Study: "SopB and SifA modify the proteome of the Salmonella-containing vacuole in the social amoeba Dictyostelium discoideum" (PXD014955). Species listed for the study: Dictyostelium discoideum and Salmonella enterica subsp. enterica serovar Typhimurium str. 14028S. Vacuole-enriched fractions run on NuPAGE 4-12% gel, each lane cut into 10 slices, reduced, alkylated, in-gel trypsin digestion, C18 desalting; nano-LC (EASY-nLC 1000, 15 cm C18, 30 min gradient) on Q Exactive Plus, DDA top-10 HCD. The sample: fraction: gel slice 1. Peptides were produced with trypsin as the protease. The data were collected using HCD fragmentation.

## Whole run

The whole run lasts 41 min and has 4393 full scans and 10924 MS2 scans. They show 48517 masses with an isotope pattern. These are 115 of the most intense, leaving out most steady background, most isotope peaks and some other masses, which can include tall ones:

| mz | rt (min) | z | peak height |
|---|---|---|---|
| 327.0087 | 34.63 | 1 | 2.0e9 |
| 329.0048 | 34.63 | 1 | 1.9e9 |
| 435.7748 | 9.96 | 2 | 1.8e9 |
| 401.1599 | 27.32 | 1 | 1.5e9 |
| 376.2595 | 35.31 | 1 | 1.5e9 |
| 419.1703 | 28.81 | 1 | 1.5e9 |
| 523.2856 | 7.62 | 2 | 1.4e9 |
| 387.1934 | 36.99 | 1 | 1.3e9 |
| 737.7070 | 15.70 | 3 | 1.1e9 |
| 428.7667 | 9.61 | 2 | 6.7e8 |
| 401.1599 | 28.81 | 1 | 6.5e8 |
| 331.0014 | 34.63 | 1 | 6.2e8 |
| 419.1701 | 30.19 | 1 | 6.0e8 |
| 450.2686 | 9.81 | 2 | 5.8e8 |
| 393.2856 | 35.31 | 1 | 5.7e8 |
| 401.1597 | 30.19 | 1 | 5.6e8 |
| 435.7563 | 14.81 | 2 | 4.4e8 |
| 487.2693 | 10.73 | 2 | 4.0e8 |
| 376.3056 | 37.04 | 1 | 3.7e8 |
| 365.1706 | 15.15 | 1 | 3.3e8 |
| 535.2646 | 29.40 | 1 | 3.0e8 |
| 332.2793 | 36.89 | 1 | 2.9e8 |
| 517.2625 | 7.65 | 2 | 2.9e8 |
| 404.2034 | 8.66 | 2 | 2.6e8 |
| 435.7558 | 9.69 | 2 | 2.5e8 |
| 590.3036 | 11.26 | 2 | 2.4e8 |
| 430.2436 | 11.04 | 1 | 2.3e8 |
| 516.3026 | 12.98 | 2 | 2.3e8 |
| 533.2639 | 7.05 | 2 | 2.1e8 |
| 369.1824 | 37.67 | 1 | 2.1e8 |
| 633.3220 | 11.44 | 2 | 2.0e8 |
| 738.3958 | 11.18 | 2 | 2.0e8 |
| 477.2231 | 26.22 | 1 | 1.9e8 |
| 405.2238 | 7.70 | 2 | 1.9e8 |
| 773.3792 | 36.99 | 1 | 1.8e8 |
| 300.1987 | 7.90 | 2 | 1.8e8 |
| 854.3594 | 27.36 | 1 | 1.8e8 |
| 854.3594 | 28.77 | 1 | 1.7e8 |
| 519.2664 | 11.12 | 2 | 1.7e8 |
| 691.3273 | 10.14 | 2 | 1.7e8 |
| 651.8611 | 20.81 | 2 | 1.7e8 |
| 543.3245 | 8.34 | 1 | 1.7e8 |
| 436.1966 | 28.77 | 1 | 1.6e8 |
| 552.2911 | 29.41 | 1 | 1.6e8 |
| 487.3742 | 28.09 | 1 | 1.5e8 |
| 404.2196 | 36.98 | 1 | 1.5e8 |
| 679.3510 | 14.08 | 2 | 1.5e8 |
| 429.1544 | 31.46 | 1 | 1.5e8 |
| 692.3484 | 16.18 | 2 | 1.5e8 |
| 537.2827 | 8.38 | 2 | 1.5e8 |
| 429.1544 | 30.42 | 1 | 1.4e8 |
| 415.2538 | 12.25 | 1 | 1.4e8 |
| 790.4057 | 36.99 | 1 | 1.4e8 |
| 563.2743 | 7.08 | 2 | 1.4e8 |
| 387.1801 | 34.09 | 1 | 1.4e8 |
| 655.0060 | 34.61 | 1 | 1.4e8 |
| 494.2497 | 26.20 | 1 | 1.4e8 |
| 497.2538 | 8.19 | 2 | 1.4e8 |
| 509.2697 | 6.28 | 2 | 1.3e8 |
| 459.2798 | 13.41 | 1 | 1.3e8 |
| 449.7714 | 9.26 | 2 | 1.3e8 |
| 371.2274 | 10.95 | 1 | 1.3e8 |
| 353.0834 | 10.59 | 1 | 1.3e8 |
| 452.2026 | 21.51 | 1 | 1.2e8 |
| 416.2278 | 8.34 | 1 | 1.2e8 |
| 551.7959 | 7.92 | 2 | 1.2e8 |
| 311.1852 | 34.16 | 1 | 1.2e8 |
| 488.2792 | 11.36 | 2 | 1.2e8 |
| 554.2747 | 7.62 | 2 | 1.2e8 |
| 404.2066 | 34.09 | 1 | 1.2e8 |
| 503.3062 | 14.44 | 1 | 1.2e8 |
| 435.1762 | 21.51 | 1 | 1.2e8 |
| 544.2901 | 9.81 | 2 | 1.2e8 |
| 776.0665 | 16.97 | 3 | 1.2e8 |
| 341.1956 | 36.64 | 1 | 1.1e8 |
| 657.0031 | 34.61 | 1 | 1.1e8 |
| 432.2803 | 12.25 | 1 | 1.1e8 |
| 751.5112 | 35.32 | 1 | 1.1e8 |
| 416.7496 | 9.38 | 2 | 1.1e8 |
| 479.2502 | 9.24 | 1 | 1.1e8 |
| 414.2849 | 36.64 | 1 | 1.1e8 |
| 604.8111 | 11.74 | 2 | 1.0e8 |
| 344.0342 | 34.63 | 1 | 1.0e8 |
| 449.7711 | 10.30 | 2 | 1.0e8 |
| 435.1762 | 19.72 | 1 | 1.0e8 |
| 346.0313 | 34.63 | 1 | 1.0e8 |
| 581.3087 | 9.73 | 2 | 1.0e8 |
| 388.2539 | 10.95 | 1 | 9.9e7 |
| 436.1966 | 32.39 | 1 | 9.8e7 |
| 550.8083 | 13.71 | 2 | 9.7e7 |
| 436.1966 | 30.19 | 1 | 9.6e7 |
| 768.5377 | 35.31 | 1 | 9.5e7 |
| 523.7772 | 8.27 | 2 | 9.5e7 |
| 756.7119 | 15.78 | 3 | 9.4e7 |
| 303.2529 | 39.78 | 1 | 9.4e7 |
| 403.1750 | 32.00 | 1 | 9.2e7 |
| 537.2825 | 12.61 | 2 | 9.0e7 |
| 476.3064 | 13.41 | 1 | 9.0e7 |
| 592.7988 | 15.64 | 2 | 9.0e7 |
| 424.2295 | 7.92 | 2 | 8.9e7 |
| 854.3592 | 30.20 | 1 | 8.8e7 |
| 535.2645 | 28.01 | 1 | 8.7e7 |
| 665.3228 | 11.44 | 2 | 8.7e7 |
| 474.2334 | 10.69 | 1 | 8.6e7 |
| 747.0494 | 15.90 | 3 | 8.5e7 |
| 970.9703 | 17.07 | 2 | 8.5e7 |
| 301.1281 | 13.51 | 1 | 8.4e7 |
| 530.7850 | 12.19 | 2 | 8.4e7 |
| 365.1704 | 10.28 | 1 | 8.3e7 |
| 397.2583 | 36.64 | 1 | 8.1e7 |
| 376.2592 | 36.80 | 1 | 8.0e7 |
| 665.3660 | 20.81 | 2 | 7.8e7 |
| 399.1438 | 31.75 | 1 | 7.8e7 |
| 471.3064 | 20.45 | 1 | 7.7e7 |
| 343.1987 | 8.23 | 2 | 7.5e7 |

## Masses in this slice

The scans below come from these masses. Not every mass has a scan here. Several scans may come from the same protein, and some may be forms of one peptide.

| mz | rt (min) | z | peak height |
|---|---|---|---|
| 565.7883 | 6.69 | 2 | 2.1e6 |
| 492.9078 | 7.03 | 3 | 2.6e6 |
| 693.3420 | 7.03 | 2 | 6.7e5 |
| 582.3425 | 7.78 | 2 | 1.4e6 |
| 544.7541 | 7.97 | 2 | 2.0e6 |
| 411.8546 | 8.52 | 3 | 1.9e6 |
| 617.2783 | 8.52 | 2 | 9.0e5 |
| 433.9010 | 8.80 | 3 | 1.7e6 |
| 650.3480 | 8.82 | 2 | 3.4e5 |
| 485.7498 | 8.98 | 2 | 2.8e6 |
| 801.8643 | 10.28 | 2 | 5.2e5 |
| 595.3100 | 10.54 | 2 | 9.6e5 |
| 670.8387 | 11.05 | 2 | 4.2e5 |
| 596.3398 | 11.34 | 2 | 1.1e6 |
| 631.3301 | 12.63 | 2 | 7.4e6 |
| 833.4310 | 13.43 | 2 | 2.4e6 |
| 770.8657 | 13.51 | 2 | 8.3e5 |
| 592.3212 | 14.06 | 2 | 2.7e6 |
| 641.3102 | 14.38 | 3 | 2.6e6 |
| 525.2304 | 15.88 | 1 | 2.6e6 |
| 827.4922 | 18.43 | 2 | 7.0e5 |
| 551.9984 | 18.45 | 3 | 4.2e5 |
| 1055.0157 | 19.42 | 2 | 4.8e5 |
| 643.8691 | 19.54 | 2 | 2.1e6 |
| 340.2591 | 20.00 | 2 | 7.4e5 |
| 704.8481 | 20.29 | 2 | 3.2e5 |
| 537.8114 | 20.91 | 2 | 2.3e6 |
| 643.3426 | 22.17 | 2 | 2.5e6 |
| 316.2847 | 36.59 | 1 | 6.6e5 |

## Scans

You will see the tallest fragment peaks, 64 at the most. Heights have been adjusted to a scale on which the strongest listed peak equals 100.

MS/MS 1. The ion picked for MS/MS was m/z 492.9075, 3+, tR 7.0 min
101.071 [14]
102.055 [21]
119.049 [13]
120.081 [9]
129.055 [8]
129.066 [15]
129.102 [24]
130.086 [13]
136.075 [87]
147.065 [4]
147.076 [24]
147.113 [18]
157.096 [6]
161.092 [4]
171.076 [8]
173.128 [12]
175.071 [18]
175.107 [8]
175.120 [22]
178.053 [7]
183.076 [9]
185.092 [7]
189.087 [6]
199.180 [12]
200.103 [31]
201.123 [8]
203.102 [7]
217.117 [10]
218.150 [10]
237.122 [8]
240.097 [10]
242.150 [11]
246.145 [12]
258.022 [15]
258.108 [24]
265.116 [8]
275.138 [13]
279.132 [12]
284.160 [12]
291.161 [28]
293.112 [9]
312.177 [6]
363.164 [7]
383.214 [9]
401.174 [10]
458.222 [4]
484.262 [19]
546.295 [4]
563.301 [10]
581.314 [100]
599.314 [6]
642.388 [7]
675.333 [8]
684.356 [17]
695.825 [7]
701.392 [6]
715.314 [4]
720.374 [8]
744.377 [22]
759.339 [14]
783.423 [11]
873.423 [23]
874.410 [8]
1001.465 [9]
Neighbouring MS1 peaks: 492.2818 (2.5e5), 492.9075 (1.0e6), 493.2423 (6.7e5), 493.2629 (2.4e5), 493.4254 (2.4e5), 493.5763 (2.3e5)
Peptide call: SSTSLQEYPTAHR
Posterior probability: 99%
Peak labels:
y5: 581.314
imm. Y: 136.075
y5++: 291.161
b3-H2O: 258.108
a2: 147.076
y7: 873.423
y1: 175.120
y6: 744.377
imm. E: 102.055
y4: 484.262
b2: 175.071
imm. Q: 101.071
int(SL-CO): 173.128
int(LQ): 242.150
y5-H2O: 563.301
int(EY): 293.112
y3: 383.214
int(ST-H2O): 171.076
int(SL): 201.123
int(EY-CO): 265.116
int(ST): 189.087
y2: 312.177
int(ST-CO): 161.092
b5-H2O: 458.222

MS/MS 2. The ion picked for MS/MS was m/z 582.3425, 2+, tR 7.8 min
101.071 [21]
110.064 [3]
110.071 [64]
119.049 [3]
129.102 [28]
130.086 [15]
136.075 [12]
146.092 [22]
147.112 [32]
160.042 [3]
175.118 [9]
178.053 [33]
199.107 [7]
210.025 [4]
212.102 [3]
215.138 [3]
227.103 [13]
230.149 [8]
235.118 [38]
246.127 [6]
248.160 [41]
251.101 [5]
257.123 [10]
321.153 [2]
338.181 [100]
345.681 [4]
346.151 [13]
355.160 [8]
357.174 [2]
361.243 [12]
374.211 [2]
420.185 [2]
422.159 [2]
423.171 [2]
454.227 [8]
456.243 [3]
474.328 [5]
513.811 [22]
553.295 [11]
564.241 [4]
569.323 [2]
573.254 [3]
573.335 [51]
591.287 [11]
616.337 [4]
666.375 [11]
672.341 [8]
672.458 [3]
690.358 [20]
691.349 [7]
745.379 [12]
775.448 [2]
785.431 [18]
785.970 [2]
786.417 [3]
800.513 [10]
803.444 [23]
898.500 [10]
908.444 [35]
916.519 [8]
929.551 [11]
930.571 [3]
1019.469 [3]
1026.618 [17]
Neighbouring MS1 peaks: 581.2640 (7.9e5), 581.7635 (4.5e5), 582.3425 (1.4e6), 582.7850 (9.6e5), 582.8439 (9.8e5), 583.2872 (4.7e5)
Peptide call: HPEQVVIITK
Posterior probability: 99%
Peak labels:
imm. H: 110.071
p-H2O++: 573.335
y2: 248.160
b2: 235.118
y1: 147.112
y1-H2O: 129.102
b7: 803.444
y9++: 513.811
imm. Q: 101.071
b6: 690.358
b7-H2O: 785.431
y9: 1026.618
y1-NH3: 130.086
int(PE): 227.103
b3-H2O: 346.151
y3: 361.243
int(PEQVV): 553.295
int(PEQVVI): 666.375
b5: 591.287
y8: 929.551
b8-H2O: 898.500
y7: 800.513
y2-H2O: 230.149
b6-H2O: 672.341
b8: 916.519
int(PEQ): 355.160
int(PEQV): 454.227
int(PE-CO): 199.107
y4: 474.328
b6++: 345.681
b7-NH3: 786.417
int(EQVV): 456.243
y6: 672.458
int(IT): 215.138
a7: 775.448
int(EQV): 357.174

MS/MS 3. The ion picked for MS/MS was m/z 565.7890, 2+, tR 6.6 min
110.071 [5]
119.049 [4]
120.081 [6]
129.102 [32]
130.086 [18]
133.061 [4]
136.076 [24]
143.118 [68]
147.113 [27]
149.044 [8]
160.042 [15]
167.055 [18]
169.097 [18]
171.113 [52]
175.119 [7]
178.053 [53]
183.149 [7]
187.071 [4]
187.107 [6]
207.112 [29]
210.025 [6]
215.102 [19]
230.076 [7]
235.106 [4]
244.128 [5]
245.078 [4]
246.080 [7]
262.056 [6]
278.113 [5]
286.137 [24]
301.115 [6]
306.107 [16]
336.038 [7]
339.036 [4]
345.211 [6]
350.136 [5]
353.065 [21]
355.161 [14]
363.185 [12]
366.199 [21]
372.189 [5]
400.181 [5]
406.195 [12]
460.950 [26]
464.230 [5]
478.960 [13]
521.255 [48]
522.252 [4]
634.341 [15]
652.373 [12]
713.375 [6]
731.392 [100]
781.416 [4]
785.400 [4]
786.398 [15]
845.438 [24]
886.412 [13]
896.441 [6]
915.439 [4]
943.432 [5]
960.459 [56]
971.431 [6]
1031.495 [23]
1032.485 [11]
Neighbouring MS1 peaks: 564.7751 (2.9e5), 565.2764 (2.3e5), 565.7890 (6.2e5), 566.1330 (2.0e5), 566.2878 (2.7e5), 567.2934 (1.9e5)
Peptide call: VADNPIGTSEK
Posterior probability: 99%
Peak labels:
y7: 731.392
a2: 143.118
y9: 960.459
b2: 171.113
y5: 521.255
y1-H2O: 129.102
y1: 147.113
b3: 286.137
y8: 845.438
y10: 1031.495
y7++: 366.199
y1-NH3: 130.086
y6: 634.341
y3: 363.185
int(DN): 230.076
y7-H2O: 713.375
int(ADN): 301.115
b4: 400.181
a4: 372.189
y9-NH3: 943.432
y4: 464.230
int(AD): 187.071

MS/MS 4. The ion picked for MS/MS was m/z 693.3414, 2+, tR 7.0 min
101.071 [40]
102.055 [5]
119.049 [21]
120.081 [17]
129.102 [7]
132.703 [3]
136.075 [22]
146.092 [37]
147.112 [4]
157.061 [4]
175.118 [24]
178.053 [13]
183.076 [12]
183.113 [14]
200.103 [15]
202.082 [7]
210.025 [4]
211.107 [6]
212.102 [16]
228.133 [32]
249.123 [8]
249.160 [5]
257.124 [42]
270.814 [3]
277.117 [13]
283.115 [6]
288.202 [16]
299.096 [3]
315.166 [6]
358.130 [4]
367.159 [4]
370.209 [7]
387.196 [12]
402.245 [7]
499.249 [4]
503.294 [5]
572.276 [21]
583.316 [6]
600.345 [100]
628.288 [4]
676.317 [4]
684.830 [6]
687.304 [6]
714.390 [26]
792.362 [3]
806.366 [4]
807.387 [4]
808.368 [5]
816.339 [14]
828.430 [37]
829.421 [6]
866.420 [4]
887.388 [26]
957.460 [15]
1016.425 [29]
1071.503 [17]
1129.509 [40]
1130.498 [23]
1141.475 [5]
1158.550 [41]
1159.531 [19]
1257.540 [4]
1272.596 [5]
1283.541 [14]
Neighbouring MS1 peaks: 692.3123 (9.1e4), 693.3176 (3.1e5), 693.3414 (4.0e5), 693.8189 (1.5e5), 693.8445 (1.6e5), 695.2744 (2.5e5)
Peptide call: INSNQ[Deamidated]NNPTNLR
Posterior probability: 95%
Peak labels:
y5: 600.345
y10: 1158.550
y7: 828.430
b2: 228.133
y6: 714.390
y1: 175.118
y9: 1071.503
y2: 288.202
y8: 957.460
y3: 402.245
b3: 315.166
y5-NH3: 583.316
b2-NH3: 211.107
p-NH3++: 684.830
y11: 1272.596
y4: 503.294
y11-NH3++: 628.288

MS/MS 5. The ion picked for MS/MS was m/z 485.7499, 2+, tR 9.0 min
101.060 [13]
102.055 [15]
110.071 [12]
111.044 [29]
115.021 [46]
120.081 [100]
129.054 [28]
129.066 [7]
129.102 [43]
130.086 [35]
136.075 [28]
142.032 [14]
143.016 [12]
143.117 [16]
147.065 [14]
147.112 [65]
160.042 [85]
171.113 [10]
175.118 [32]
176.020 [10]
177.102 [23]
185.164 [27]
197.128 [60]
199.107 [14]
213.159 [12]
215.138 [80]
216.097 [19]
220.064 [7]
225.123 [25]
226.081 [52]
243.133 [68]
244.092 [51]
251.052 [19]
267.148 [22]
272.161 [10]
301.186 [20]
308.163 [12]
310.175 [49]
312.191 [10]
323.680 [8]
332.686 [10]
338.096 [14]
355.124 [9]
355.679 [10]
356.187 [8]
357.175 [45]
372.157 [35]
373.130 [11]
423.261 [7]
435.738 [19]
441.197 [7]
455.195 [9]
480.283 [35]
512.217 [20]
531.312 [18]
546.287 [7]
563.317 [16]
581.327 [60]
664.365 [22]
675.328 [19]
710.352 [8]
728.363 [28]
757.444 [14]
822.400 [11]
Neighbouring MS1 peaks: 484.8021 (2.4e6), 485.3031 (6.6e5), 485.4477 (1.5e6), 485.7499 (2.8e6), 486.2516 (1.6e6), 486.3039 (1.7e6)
Peptide call: ELM[Oxidation]TGLYK
Posterior probability: 95%
Peak labels:
a2: 215.138
b2: 243.133
y1: 147.112
y5: 581.327
y2: 310.175
y1-H2O: 129.102
y1-NH3: 130.086
b3-H2O: 372.157
y4: 480.283
imm. Y: 136.075
y6: 728.363
b2-H2O: 225.123
y6-CH4SO: 664.365
y5-H2O: 563.317
a1: 102.055
y6-H2O++: 355.679
int(TGL): 272.161
y6-H2O: 710.352
y3: 423.261

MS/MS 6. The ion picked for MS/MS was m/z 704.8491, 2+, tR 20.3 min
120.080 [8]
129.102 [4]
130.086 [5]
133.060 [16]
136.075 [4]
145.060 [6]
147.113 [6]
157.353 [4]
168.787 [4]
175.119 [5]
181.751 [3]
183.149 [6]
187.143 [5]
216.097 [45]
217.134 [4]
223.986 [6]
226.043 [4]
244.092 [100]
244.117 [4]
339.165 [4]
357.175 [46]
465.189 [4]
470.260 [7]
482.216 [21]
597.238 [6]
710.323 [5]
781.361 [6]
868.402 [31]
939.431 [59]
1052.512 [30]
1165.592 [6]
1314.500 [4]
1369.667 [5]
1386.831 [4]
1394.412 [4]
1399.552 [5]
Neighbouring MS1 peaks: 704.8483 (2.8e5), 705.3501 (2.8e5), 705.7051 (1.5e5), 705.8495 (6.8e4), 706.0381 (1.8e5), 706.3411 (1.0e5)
Peptide call: [Carbamidomethyl]-DALIASALDFC[Carbamidomethyl]R
Posterior probability: 40%
Runners-up: D[Carbamidomethyl]ALIASALDFC[Carbamidomethyl]R [35%]
These differ only in where the modification sits.
Peak labels (top candidate):
b2: 244.092
y8: 939.431
b3: 357.175
a2: 216.097
y7: 868.402
y9: 1052.512
y3: 482.216
imm. F: 120.080
b4: 470.260
y10: 1165.592
y6: 781.361
y4: 597.238
a1: 145.060
y5: 710.323
y1: 175.119
b3-H2O: 339.165
y3-NH3: 465.189

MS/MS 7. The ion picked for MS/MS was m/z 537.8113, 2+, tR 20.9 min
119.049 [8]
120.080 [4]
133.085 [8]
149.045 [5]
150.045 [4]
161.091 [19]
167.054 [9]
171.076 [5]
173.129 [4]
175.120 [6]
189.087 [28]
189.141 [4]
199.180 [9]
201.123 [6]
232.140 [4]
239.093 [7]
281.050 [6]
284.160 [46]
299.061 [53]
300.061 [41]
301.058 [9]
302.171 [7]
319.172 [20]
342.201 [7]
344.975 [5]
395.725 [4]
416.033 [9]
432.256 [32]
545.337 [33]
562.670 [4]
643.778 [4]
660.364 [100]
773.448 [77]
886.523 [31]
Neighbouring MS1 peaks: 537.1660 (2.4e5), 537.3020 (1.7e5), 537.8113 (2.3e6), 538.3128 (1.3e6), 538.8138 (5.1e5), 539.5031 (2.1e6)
Peptide call: TSLLDILSGR
Posterior probability: 99%
Peak labels:
y6: 660.364
y7: 773.448
b3-H2O: 284.160
y5: 545.337
y4: 432.256
y8: 886.523
b2: 189.087
y3: 319.172
a2: 161.091
b3: 302.171
int(LLD): 342.201
y1: 175.120
int(SL): 201.123
b2-H2O: 171.076
int(SL-CO): 173.129
y2: 232.140

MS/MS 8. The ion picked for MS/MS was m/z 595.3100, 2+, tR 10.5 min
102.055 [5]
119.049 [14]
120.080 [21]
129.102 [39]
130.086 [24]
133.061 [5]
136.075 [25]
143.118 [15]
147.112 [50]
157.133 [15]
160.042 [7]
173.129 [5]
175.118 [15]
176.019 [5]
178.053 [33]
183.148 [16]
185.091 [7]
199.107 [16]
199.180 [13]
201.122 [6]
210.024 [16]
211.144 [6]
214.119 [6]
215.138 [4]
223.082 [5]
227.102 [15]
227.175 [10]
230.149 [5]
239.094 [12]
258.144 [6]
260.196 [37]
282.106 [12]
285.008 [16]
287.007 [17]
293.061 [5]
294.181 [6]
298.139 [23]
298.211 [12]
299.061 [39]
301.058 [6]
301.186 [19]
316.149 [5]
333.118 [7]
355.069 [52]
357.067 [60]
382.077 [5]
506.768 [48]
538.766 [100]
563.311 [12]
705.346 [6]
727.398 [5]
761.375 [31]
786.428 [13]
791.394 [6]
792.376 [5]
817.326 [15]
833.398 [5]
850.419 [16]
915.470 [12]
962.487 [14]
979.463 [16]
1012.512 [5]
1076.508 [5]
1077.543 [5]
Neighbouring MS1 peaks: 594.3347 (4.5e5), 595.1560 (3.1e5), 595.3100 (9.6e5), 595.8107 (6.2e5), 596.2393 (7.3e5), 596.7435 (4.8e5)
Peptide call: LPENM[Oxidation]SLEIK
Posterior probability: 90%
Peak labels:
y9++: 538.766
y1: 147.112
y9-CH4SO++: 506.768
y1-H2O: 129.102
y2: 260.196
y1-NH3: 130.086
a2: 183.148
y7-CH4SO: 786.428
y8-CH4SO: 915.470
p-CH4SO++: 563.311
b2: 211.144
imm. E: 102.055
y7-NH3: 833.398

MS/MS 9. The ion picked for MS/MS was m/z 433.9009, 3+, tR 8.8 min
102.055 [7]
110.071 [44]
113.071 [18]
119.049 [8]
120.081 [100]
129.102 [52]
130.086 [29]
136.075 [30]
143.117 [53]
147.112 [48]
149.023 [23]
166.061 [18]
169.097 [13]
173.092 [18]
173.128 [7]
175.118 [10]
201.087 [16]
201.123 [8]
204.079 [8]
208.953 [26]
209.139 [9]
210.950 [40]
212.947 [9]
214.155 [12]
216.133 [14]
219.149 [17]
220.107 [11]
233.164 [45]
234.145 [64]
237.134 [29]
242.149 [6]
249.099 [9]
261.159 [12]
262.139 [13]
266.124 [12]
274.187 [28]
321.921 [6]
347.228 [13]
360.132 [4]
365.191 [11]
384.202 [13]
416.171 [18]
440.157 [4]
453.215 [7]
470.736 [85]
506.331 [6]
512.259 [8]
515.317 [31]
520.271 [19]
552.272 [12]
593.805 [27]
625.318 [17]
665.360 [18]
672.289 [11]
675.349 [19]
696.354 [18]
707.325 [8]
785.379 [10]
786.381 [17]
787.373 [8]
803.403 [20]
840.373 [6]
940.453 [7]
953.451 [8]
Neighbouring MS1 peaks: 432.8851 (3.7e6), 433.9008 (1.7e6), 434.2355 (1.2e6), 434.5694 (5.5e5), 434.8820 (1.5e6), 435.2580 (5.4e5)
Peptide call: LFVHQC[Carbamidomethyl]PAISK
Posterior probability: 99%
Peak labels:
imm. F: 120.081
y8++: 470.736
y2: 234.145
y1-H2O: 129.102
y1: 147.112
a2: 233.164
imm. H: 110.071
y5: 515.317
int(VH): 237.134
y1-NH3: 130.086
y10++: 593.805
y7: 803.403
y9++: 520.271
y6: 675.349
y7-NH3: 786.381
y2-H2O: 216.133
y3: 347.228
int(FVH): 384.202
int(PA): 169.097
b2: 261.159
int(HQ): 266.124
int(VHQ): 365.191
b6: 785.379
int(VH-CO): 209.139
y4-NH3++: 201.123
int(FVHQ): 512.259
y8: 940.453

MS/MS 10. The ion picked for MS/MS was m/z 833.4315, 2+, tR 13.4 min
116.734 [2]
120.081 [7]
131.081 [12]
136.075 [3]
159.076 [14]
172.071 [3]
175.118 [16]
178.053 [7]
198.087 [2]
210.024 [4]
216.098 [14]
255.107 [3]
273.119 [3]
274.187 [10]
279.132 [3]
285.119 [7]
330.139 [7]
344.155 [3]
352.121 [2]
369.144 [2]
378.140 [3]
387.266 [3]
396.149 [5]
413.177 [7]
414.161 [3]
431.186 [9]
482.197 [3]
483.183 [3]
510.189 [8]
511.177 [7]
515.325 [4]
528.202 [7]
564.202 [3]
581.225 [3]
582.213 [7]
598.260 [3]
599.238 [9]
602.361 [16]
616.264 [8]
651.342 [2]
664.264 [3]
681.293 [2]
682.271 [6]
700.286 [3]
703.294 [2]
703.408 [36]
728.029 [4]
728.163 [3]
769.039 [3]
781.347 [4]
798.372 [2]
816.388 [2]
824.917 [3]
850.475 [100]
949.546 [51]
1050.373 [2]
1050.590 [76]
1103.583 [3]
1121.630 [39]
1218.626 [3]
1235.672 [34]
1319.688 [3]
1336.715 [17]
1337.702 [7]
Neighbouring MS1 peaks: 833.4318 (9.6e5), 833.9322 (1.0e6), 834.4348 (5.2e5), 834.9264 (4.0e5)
Peptide call: SAGNTNATVFTSQIVR
Posterior probability: 99%
Peak labels:
y7: 850.475
y9: 1050.590
y8: 949.546
y10: 1121.630
y6: 703.408
y11: 1235.672
y12: 1336.715
y5: 602.361
y1: 175.118
b2: 159.076
b3: 216.098
a2: 131.081
y2: 274.187
b7-NH3: 599.238
b5: 431.186
b7: 616.264
b4: 330.139
b6-NH3: 528.202
imm. F: 120.081
b5-H2O: 413.177
y4: 515.325
int(GNT): 273.119
b8-NH3: 700.286
b7-H2O: 598.260
y3: 387.266
int(GN): 172.071
int(GNT-H2O): 255.107
y12-NH3: 1319.688
b5-NH3: 414.161
int(AGNT): 344.155
p-NH3++: 824.917
b3-H2O: 198.087
b9-H2O: 798.372
b9: 816.388

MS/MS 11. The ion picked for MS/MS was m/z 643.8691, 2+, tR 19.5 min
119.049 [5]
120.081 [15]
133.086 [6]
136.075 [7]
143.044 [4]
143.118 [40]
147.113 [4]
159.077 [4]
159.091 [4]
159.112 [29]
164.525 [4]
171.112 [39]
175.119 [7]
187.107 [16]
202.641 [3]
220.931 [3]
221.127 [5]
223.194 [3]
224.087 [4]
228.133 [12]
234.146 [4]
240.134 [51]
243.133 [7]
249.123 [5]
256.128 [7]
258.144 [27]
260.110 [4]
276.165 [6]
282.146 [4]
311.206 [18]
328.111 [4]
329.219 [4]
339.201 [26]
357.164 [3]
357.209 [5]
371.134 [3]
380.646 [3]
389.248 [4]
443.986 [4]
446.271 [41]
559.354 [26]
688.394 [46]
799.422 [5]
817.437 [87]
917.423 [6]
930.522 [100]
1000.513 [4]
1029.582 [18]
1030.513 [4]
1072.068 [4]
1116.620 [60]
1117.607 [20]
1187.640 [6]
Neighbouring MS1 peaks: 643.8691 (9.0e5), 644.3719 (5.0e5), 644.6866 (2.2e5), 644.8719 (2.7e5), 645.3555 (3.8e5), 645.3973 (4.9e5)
Peptide call: VASVLEELGLTR
Posterior probability: 99%
Peak labels:
y8: 930.522
y7: 817.437
y10: 1116.620
b3-H2O: 240.134
y6: 688.394
y4: 446.271
a2: 143.118
b2: 171.112
int(SV-CO): 159.112
b3: 258.144
b4-H2O: 339.201
y5: 559.354
y9: 1029.582
int(SV): 187.107
y1: 175.119
int(LE): 243.133
y2: 276.165
y7-H2O: 799.422
b4: 357.209
int(AS): 159.077
y3: 389.248
a4: 329.219

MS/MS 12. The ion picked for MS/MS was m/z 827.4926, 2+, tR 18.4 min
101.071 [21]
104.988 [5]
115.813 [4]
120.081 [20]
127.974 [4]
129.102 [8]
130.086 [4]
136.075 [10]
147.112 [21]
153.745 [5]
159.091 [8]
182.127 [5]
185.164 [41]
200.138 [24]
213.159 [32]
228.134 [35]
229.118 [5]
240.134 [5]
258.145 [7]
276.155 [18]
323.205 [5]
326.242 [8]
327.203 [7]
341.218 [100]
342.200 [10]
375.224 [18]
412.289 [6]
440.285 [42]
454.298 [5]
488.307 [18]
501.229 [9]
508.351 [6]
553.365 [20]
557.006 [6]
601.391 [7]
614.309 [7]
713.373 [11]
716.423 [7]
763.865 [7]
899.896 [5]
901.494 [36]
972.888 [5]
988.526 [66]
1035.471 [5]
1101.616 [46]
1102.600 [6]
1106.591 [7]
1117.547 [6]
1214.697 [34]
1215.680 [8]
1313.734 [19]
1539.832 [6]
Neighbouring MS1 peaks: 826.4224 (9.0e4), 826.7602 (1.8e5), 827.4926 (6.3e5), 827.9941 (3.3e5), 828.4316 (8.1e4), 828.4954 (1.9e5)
Peptide call: IVQVLLSGQDILVEK
Posterior probability: 99%
Peak labels:
b3: 341.218
y9: 988.526
y10: 1101.616
b4: 440.285
a2: 185.164
y8: 901.494
int(VQ): 228.134
y11: 1214.697
b2: 213.159
int(VQ-CO): 200.138
imm. Q: 101.071
y1: 147.112
b5: 553.365
y3: 375.224
y4: 488.307
y2: 276.155
int(DIL): 342.200
y1-H2O: 129.102
int(VLL): 326.242
y6: 716.423
y2-H2O: 258.145
y5: 601.391
int(VQV): 327.203
a4: 412.289
int(DI): 229.118
b3-H2O: 323.205
y1-NH3: 130.086

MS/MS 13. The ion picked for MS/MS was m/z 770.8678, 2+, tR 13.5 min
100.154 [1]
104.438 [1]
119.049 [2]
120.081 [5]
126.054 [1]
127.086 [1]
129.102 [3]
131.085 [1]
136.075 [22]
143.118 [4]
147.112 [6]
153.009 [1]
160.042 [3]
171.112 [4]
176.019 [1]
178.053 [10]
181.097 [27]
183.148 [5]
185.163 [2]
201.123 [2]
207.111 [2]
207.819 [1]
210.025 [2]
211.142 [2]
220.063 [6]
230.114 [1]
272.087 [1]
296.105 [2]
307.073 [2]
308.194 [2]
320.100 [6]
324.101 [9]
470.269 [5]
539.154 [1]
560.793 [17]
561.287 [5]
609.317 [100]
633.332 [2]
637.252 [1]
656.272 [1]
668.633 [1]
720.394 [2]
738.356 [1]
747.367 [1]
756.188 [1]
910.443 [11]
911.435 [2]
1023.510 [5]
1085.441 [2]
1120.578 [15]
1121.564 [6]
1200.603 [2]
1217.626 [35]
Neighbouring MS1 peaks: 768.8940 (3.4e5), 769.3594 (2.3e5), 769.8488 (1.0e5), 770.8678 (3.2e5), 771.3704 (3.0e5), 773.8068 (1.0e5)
Peptide call: YC[Carbamidomethyl]PPIYNYPTPR
Posterior probability: 99%
Peak labels:
y10++: 609.317
y10: 1217.626
imm. Y: 136.075
y9++: 560.793
y9: 1120.578
y7: 910.443
b2: 324.101
int(PI-CO): 183.148
y8: 1023.510
y4: 470.269
int(PI): 211.142
int(PPI): 308.194
y5: 633.332
a2: 296.105
y10-NH3: 1200.603
y6: 747.367

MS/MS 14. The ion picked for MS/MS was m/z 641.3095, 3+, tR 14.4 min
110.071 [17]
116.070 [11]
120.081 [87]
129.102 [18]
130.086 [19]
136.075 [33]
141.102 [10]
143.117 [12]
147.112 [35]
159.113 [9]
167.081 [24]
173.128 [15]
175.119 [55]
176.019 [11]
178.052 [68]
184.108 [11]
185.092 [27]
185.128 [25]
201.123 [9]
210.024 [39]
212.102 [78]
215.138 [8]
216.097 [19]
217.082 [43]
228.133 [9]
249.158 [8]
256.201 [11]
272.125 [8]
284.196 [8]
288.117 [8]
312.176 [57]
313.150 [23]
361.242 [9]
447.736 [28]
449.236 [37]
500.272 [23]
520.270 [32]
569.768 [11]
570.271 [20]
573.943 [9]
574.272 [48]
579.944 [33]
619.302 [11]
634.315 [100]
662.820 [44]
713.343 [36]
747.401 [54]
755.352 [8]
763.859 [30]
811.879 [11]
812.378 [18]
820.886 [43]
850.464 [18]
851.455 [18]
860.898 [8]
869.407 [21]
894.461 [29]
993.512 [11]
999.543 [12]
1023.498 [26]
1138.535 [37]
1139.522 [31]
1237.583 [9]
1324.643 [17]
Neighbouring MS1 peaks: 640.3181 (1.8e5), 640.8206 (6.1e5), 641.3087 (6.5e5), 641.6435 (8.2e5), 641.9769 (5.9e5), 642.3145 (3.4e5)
Peptide call: [Acetyl]-AAPNTTSVDEFINAHHR
Posterior probability: 99%
Peak labels:
y5: 634.315
imm. F: 120.081
int(PN): 212.102
y2: 312.176
y1: 175.119
y6: 747.401
y11++: 662.820
y14++: 820.886
y3: 449.236
y9: 1138.535
y12++: 713.343
y15+++: 579.944
y4: 520.270
y13++: 763.859
y7: 894.461
y7++: 447.736
b2: 185.092
y8: 1023.498
b2-H2O: 167.081
int(PNT): 313.150
y15++: 869.407
int(NT): 216.097
y14-NH3++: 812.378
imm. H: 110.071
y11: 1324.643
y10++: 619.302
y9++: 569.768
int(PN-CO): 184.108
y14-H2O++: 811.879
y10: 1237.583
int(IN): 228.133
y13-NH3++: 755.352
y15-NH3++: 860.898

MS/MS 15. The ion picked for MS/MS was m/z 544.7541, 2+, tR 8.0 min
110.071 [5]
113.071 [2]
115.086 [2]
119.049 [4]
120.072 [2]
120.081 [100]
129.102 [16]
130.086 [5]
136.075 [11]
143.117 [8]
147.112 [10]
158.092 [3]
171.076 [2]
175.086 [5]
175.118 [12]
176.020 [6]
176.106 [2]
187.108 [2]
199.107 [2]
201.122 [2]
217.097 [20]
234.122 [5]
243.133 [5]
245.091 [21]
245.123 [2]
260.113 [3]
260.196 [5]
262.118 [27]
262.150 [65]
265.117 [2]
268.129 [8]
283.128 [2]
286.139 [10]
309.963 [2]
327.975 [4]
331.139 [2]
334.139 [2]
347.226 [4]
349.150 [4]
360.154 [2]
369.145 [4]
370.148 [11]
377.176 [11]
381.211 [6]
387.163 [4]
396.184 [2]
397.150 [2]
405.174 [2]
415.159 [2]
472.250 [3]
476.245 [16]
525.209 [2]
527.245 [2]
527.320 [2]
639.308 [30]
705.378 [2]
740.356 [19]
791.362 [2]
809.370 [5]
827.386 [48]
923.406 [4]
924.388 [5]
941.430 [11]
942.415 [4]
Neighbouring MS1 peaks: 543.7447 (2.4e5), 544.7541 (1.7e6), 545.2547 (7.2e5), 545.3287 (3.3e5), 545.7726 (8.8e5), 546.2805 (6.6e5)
Peptide call: FNSTYVDSR
Posterior probability: 99%
Peak labels:
imm. F: 120.081
y2: 262.150
y7: 827.386
y5: 639.308
b2: 262.118
b2-NH3: 245.091
y6: 740.356
y4: 476.245
y1: 175.118
imm. Y: 136.075
y3: 377.176
y8: 941.430
a2: 234.122
y7-H2O: 809.370
b3: 349.150
y1-NH3: 158.092
y2-NH3: 245.123
b3-H2O: 331.139
y3-NH3: 360.154
int(TY): 265.117

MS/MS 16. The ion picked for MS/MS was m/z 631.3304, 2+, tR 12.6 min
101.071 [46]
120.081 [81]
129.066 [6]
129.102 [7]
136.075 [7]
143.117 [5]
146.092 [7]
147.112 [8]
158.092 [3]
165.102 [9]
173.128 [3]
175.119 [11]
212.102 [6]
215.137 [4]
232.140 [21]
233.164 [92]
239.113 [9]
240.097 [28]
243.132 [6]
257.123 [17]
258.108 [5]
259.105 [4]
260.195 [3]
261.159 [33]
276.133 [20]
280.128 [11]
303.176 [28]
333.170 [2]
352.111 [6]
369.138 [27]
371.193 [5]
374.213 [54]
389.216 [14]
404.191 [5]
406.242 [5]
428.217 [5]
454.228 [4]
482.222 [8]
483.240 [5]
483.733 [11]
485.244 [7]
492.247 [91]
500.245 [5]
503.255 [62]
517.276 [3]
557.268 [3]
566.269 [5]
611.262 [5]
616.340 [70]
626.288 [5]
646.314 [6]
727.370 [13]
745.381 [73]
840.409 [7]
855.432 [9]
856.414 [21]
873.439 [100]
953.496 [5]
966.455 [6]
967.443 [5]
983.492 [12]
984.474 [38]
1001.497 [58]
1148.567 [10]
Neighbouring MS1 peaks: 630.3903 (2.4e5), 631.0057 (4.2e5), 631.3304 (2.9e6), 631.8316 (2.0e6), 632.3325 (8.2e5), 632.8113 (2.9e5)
Peptide call: LFQQELEAAGR
Posterior probability: 99%
Peak labels:
y8: 873.439
a2: 233.164
y9-H2O++: 492.247
imm. F: 120.081
y7: 745.381
y6: 616.340
y5: 503.255
y9: 1001.497
y4: 374.213
imm. Q: 101.071
y9-NH3: 984.474
b2: 261.159
int(QE-H2O): 240.097
y3: 303.176
y2: 232.140
y8-NH3: 856.414
int(FQ): 276.133
int(QQ): 257.123
b3: 389.216
y7-H2O: 727.370
y9-H2O: 983.492
y1: 175.119
y10: 1148.567
y8-H2O: 855.432
y5-H2O: 485.244
int(AG): 129.066
int(EL): 243.132
b5: 646.314
y8-H2O++: 428.217
int(QE): 258.108
y10-NH3++: 566.269
int(FQQ): 404.191
int(QEL): 371.193
b4-NH3: 500.245
int(EL-CO): 215.137
b4: 517.276
y1-NH3: 158.092

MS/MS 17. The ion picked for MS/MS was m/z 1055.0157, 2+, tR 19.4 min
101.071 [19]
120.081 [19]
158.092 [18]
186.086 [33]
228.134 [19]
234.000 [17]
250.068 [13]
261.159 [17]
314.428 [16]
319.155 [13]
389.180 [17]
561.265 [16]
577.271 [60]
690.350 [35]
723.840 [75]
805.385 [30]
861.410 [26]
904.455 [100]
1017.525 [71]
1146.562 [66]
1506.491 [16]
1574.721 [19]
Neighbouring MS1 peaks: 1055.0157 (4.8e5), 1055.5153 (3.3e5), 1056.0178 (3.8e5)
Peptide call: not identified

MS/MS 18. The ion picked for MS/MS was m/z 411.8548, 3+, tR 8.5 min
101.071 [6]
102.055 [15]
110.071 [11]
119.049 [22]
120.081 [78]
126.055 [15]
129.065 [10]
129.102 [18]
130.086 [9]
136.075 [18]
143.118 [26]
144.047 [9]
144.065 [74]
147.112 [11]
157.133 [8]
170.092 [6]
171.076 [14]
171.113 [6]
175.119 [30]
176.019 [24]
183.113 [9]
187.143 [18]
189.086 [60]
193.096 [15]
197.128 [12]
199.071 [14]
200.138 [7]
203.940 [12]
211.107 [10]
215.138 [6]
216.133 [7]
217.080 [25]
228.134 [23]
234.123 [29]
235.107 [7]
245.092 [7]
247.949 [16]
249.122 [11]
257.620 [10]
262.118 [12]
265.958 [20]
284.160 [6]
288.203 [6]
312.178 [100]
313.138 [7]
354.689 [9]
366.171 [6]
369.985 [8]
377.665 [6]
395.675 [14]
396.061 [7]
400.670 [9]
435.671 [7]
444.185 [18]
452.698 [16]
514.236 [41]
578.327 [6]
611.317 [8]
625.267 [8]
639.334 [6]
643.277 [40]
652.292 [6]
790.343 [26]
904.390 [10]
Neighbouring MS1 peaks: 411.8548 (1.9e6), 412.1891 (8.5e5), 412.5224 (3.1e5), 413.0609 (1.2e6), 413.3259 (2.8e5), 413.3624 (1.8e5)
Peptide call: DTLNFESDHR
Posterior probability: 99%
Peak labels:
y2: 312.178
imm. F: 120.081
a2: 189.086
y4: 514.236
y5: 643.277
y1: 175.119
int(NF-CO): 234.123
y6: 790.343
b2: 217.080
int(LN): 228.134
int(TL-CO): 187.143
y7-NH3++: 444.185
y7++: 452.698
imm. E: 102.055
b2-H2O: 199.071
y6++: 395.675
int(TL-H2O): 197.128
int(NF): 262.118
imm. H: 110.071
y4++: 257.620
y7: 904.390
y5-H2O: 625.267
y5-H2O++: 313.138
int(LN-CO): 200.138
int(TL): 215.138

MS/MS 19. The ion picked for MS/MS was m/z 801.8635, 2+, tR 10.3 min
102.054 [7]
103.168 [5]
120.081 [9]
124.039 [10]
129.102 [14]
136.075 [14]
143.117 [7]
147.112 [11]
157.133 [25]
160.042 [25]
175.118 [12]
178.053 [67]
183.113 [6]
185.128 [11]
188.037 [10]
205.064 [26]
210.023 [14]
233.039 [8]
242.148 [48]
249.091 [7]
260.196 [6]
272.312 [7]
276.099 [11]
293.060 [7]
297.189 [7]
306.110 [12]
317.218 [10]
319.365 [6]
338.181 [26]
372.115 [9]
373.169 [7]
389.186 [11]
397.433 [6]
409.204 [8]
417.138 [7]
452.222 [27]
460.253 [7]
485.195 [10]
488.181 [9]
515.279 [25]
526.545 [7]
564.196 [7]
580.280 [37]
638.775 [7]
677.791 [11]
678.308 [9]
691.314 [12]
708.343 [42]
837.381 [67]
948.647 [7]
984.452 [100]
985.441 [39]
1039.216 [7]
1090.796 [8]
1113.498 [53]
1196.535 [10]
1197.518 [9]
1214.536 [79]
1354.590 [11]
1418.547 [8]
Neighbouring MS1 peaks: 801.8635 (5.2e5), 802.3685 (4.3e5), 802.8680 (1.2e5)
Peptide call: IAGM[Oxidation]TEFEQQNYR
Posterior probability: 99%
Peak labels:
y7: 984.452
y9: 1214.536
y6: 837.381
y8: 1113.498
b3: 242.148
y5: 708.343
y4: 580.280
y3: 452.222
int(GM[Oxidation]): 205.064
y2: 338.181
a2: 157.133
imm. Y: 136.075
int(GM[Oxidation]T): 306.110
y1: 175.118
y5-NH3: 691.314
y11-CH4SO: 1354.590
int(AGM[Oxidation]): 276.099
b4: 389.186
b2: 185.128
y9-H2O: 1196.535
y9-NH3: 1197.518
imm. F: 120.081
int(M[Oxidation]T): 249.091
imm. E: 102.054

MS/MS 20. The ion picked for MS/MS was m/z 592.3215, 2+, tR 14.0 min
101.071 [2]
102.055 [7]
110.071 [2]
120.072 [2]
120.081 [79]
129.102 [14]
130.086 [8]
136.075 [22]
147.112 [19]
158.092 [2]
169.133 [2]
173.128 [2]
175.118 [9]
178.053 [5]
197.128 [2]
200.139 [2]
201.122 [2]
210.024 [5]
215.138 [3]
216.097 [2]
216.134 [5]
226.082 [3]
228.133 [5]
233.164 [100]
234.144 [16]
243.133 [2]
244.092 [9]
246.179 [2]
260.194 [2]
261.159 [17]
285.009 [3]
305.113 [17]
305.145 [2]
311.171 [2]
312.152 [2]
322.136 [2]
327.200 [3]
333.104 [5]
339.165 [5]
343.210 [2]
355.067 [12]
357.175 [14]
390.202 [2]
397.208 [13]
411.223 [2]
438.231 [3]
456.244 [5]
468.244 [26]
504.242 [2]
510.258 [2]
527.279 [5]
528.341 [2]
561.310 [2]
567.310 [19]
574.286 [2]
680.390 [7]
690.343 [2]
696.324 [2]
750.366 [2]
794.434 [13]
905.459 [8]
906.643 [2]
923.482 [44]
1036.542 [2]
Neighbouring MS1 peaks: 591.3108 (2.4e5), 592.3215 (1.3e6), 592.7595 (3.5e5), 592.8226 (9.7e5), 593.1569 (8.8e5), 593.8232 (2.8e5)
Peptide call: FIENIVAYSK
Posterior probability: 99%
Peak labels:
a2: 233.164
imm. F: 120.081
y8: 923.482
y4: 468.244
imm. Y: 136.075
y5: 567.310
y1: 147.112
b2: 261.159
y2: 234.144
y1-H2O: 129.102
int(IEN): 357.175
y7: 794.434
y3: 397.208
int(EN): 244.092
y1-NH3: 130.086
y8-H2O: 905.459
y6: 680.390
imm. E: 102.055
int(IEN-H2O): 339.165
y2-H2O: 216.134
int(NI): 228.133
int(ENIV): 456.244
int(IE-CO): 215.138
int(NIV): 327.200
int(EN-H2O): 226.082
int(IE): 243.133
int(NI-CO): 200.139
b4: 504.242
b3: 390.202
int(AYS): 322.136
int(EN-CO): 216.097

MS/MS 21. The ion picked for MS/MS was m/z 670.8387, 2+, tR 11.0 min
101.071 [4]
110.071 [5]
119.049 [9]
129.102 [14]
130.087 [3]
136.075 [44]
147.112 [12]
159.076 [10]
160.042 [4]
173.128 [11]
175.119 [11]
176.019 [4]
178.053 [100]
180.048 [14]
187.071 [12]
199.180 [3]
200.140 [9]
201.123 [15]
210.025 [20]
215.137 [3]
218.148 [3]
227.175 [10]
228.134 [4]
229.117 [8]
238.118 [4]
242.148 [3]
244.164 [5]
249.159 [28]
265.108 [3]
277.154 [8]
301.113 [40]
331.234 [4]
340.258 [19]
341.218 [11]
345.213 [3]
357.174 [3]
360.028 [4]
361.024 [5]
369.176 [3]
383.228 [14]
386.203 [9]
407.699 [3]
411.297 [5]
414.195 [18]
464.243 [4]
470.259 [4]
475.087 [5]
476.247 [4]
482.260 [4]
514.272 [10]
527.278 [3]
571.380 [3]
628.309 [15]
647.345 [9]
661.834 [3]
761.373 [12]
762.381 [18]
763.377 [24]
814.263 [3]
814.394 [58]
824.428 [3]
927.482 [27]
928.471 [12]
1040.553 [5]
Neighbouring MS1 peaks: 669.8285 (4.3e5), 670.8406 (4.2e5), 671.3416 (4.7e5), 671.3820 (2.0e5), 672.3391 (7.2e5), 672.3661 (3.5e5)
Peptide call: DANLIWNHTTR
Posterior probability: 99%
Peak labels:
y6: 814.394
b3: 301.113
y7: 927.482
b4: 414.195
y5: 628.309
b2: 187.071
y1: 175.119
int(NLI): 341.218
y4: 514.272
a2: 159.076
a4: 386.203
y8: 1040.553
imm. H: 110.071
y7++: 464.243
y6++: 407.699
b5: 527.278
p-H2O++: 661.834

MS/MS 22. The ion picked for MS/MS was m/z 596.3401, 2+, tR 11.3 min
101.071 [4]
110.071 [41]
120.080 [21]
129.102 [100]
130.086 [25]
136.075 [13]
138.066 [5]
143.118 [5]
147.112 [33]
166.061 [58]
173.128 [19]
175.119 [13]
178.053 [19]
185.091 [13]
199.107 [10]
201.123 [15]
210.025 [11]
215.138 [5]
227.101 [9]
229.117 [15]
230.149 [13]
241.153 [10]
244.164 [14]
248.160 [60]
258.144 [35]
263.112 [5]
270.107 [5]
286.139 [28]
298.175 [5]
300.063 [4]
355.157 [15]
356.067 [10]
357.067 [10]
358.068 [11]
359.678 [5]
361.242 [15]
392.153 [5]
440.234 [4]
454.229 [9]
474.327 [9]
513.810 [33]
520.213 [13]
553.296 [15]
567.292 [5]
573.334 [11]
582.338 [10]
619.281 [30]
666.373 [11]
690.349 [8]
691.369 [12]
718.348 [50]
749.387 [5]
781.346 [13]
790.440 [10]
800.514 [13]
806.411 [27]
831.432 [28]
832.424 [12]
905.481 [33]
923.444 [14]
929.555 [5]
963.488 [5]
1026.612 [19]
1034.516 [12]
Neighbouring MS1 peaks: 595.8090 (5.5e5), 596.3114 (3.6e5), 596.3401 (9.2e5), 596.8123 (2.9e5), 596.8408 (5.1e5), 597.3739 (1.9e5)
Compared with scan 2, this peptide measures about 28.00 Da heavier. Shared peaks include scan 2's y1, y2, y3, y4, y7, y8, y9 and y9++. Moved by the same mass, divided by the ion's charge: that scan's b2 to 263.112, b5 to 619.281, b6 to 718.348, b6++ to 359.678, b7 to 831.432.
Peptide call: [Formyl]-HPEQVVIITK
Posterior probability: 90%
Peak labels:
y1-H2O: 129.102
y2: 248.160
b1: 166.061
b6: 718.348
imm. H: 110.071
y1: 147.112
y9++: 513.810
b5: 619.281
b7: 831.432
y1-NH3: 130.086
y9: 1026.612
int(PEQ): 355.157
int(PEQVV): 553.296
y3: 361.242
y2-H2O: 230.149
y7: 800.514
b4: 520.213
int(PE-CO): 199.107
int(PE): 227.101
y4: 474.327
int(PEQV): 454.229
a6: 690.349
b2: 263.112
b6++: 359.678
int(IT): 215.138
a1: 138.066
b3: 392.153
y8: 929.555
imm. Q: 101.071

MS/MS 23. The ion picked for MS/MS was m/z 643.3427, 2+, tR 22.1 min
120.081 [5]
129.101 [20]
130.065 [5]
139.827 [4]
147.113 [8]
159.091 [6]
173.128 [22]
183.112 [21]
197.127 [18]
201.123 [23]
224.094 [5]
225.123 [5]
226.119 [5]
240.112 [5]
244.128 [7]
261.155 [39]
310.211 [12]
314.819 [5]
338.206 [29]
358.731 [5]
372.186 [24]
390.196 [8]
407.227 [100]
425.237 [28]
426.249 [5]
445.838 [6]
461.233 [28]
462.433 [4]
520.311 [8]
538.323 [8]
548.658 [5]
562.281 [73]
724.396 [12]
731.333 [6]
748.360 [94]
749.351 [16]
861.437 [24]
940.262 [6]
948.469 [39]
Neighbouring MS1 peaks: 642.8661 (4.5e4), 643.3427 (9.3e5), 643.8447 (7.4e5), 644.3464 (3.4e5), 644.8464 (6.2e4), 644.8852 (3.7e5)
Peptide call: [Gln->pyro-Glu]-QLISLWTAENK
Posterior probability: 99%
Peak labels:
b4-H2O: 407.227
y6: 748.360
y5: 562.281
y2: 261.155
y8: 948.469
b3: 338.206
b4: 425.237
y4: 461.233
y3-H2O: 372.186
y7: 861.437
int(IS): 201.123
int(IS-CO): 173.128
int(IS-H2O): 183.112
y1-H2O: 129.101
a2: 197.127
b6: 724.396
a3: 310.211
b5-H2O: 520.311
y1: 147.113
y3: 390.196
b5: 538.323
y2-NH3: 244.128
imm. W: 159.091
y6-NH3: 731.333
b2: 225.123

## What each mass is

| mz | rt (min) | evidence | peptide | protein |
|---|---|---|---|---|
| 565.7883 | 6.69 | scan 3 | VADNPIGTSEK | abcG24 |
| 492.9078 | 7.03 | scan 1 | SSTSLQEYPTAHR | dnajc13 |
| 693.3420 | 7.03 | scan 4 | INSNQ[Deamidated]NNPTNLR | dnajc13 |
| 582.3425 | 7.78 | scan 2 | HPEQVVIITK | dnajc13 |
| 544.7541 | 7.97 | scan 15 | FNSTYVDSR | abcG24 |
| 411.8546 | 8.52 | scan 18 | DTLNFESDHR | dnajc13 |
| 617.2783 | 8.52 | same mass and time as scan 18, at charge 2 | DTLNFESDHR | dnajc13 |
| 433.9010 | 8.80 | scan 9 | LFVHQC[Carbamidomethyl]PAISK | dnajc13 |
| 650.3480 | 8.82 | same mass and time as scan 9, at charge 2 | LFVHQC[Carbamidomethyl]PAISK | dnajc13 |
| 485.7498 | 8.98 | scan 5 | ELM[Oxidation]TGLYK | dnajc13 |
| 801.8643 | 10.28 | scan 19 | IAGM[Oxidation]TEFEQQNYR | abcG24 |
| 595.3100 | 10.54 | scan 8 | LPENM[Oxidation]SLEIK | abcG24 |
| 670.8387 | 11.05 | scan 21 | DANLIWNHTTR | dnajc13 |
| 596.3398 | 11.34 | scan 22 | [Formyl]-HPEQVVIITK | dnajc13 |
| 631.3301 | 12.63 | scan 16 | LFQQELEAAGR | dnajc13 |
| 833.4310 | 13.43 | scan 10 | SAGNTNATVFTSQIVR | dnajc13 |
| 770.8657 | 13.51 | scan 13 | YC[Carbamidomethyl]PPIYNYPTPR | abcG24 |
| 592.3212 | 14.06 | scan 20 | FIENIVAYSK | dnajc13 |
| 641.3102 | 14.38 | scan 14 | [Acetyl]-AAPNTTSVDEFINAHHR | dnajc13 |
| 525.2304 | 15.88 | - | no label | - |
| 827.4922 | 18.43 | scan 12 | IVQVLLSGQDILVEK | dnajc13 |
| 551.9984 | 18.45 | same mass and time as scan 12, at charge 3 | IVQVLLSGQDILVEK | dnajc13 |
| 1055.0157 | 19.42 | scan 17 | no label | - |
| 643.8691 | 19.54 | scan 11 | VASVLEELGLTR | abcG24 |
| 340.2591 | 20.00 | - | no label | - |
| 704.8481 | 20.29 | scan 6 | [Carbamidomethyl]-DALIASALDFC[Carbamidomethyl]R (only a guess) | dnajc13, if the peptide is right |
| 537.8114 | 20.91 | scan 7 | TSLLDILSGR | abcG24 |
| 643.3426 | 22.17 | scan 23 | [Gln->pyro-Glu]-QLISLWTAENK | dnajc13 |
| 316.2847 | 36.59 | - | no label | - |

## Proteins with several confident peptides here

- Scans 1, 2, 4, 5, 9, 10, 12, 14, 16, 18, 20, 21, 22 and 23: 13 peptides of J domain-containing protein (dnajc13, Q54LZ3). These scans cover residues 2-18, 73-82, 89-98, 143-150, 237-246, 258-270, 374-389, 647-657, 700-711, 721-731, 825-835, 848-858 and 1143-1157 of its 2592 residues. Scan 6 may belong here too.
- Scans 3, 7, 8, 11, 13, 15 and 19: 7 peptides of ABC transporter G family member 24 (abcG24, Q54T02). These scans cover residues 190-201, 504-513, 565-574, 578-600, 703-715 and 737-745 of its 1159 residues.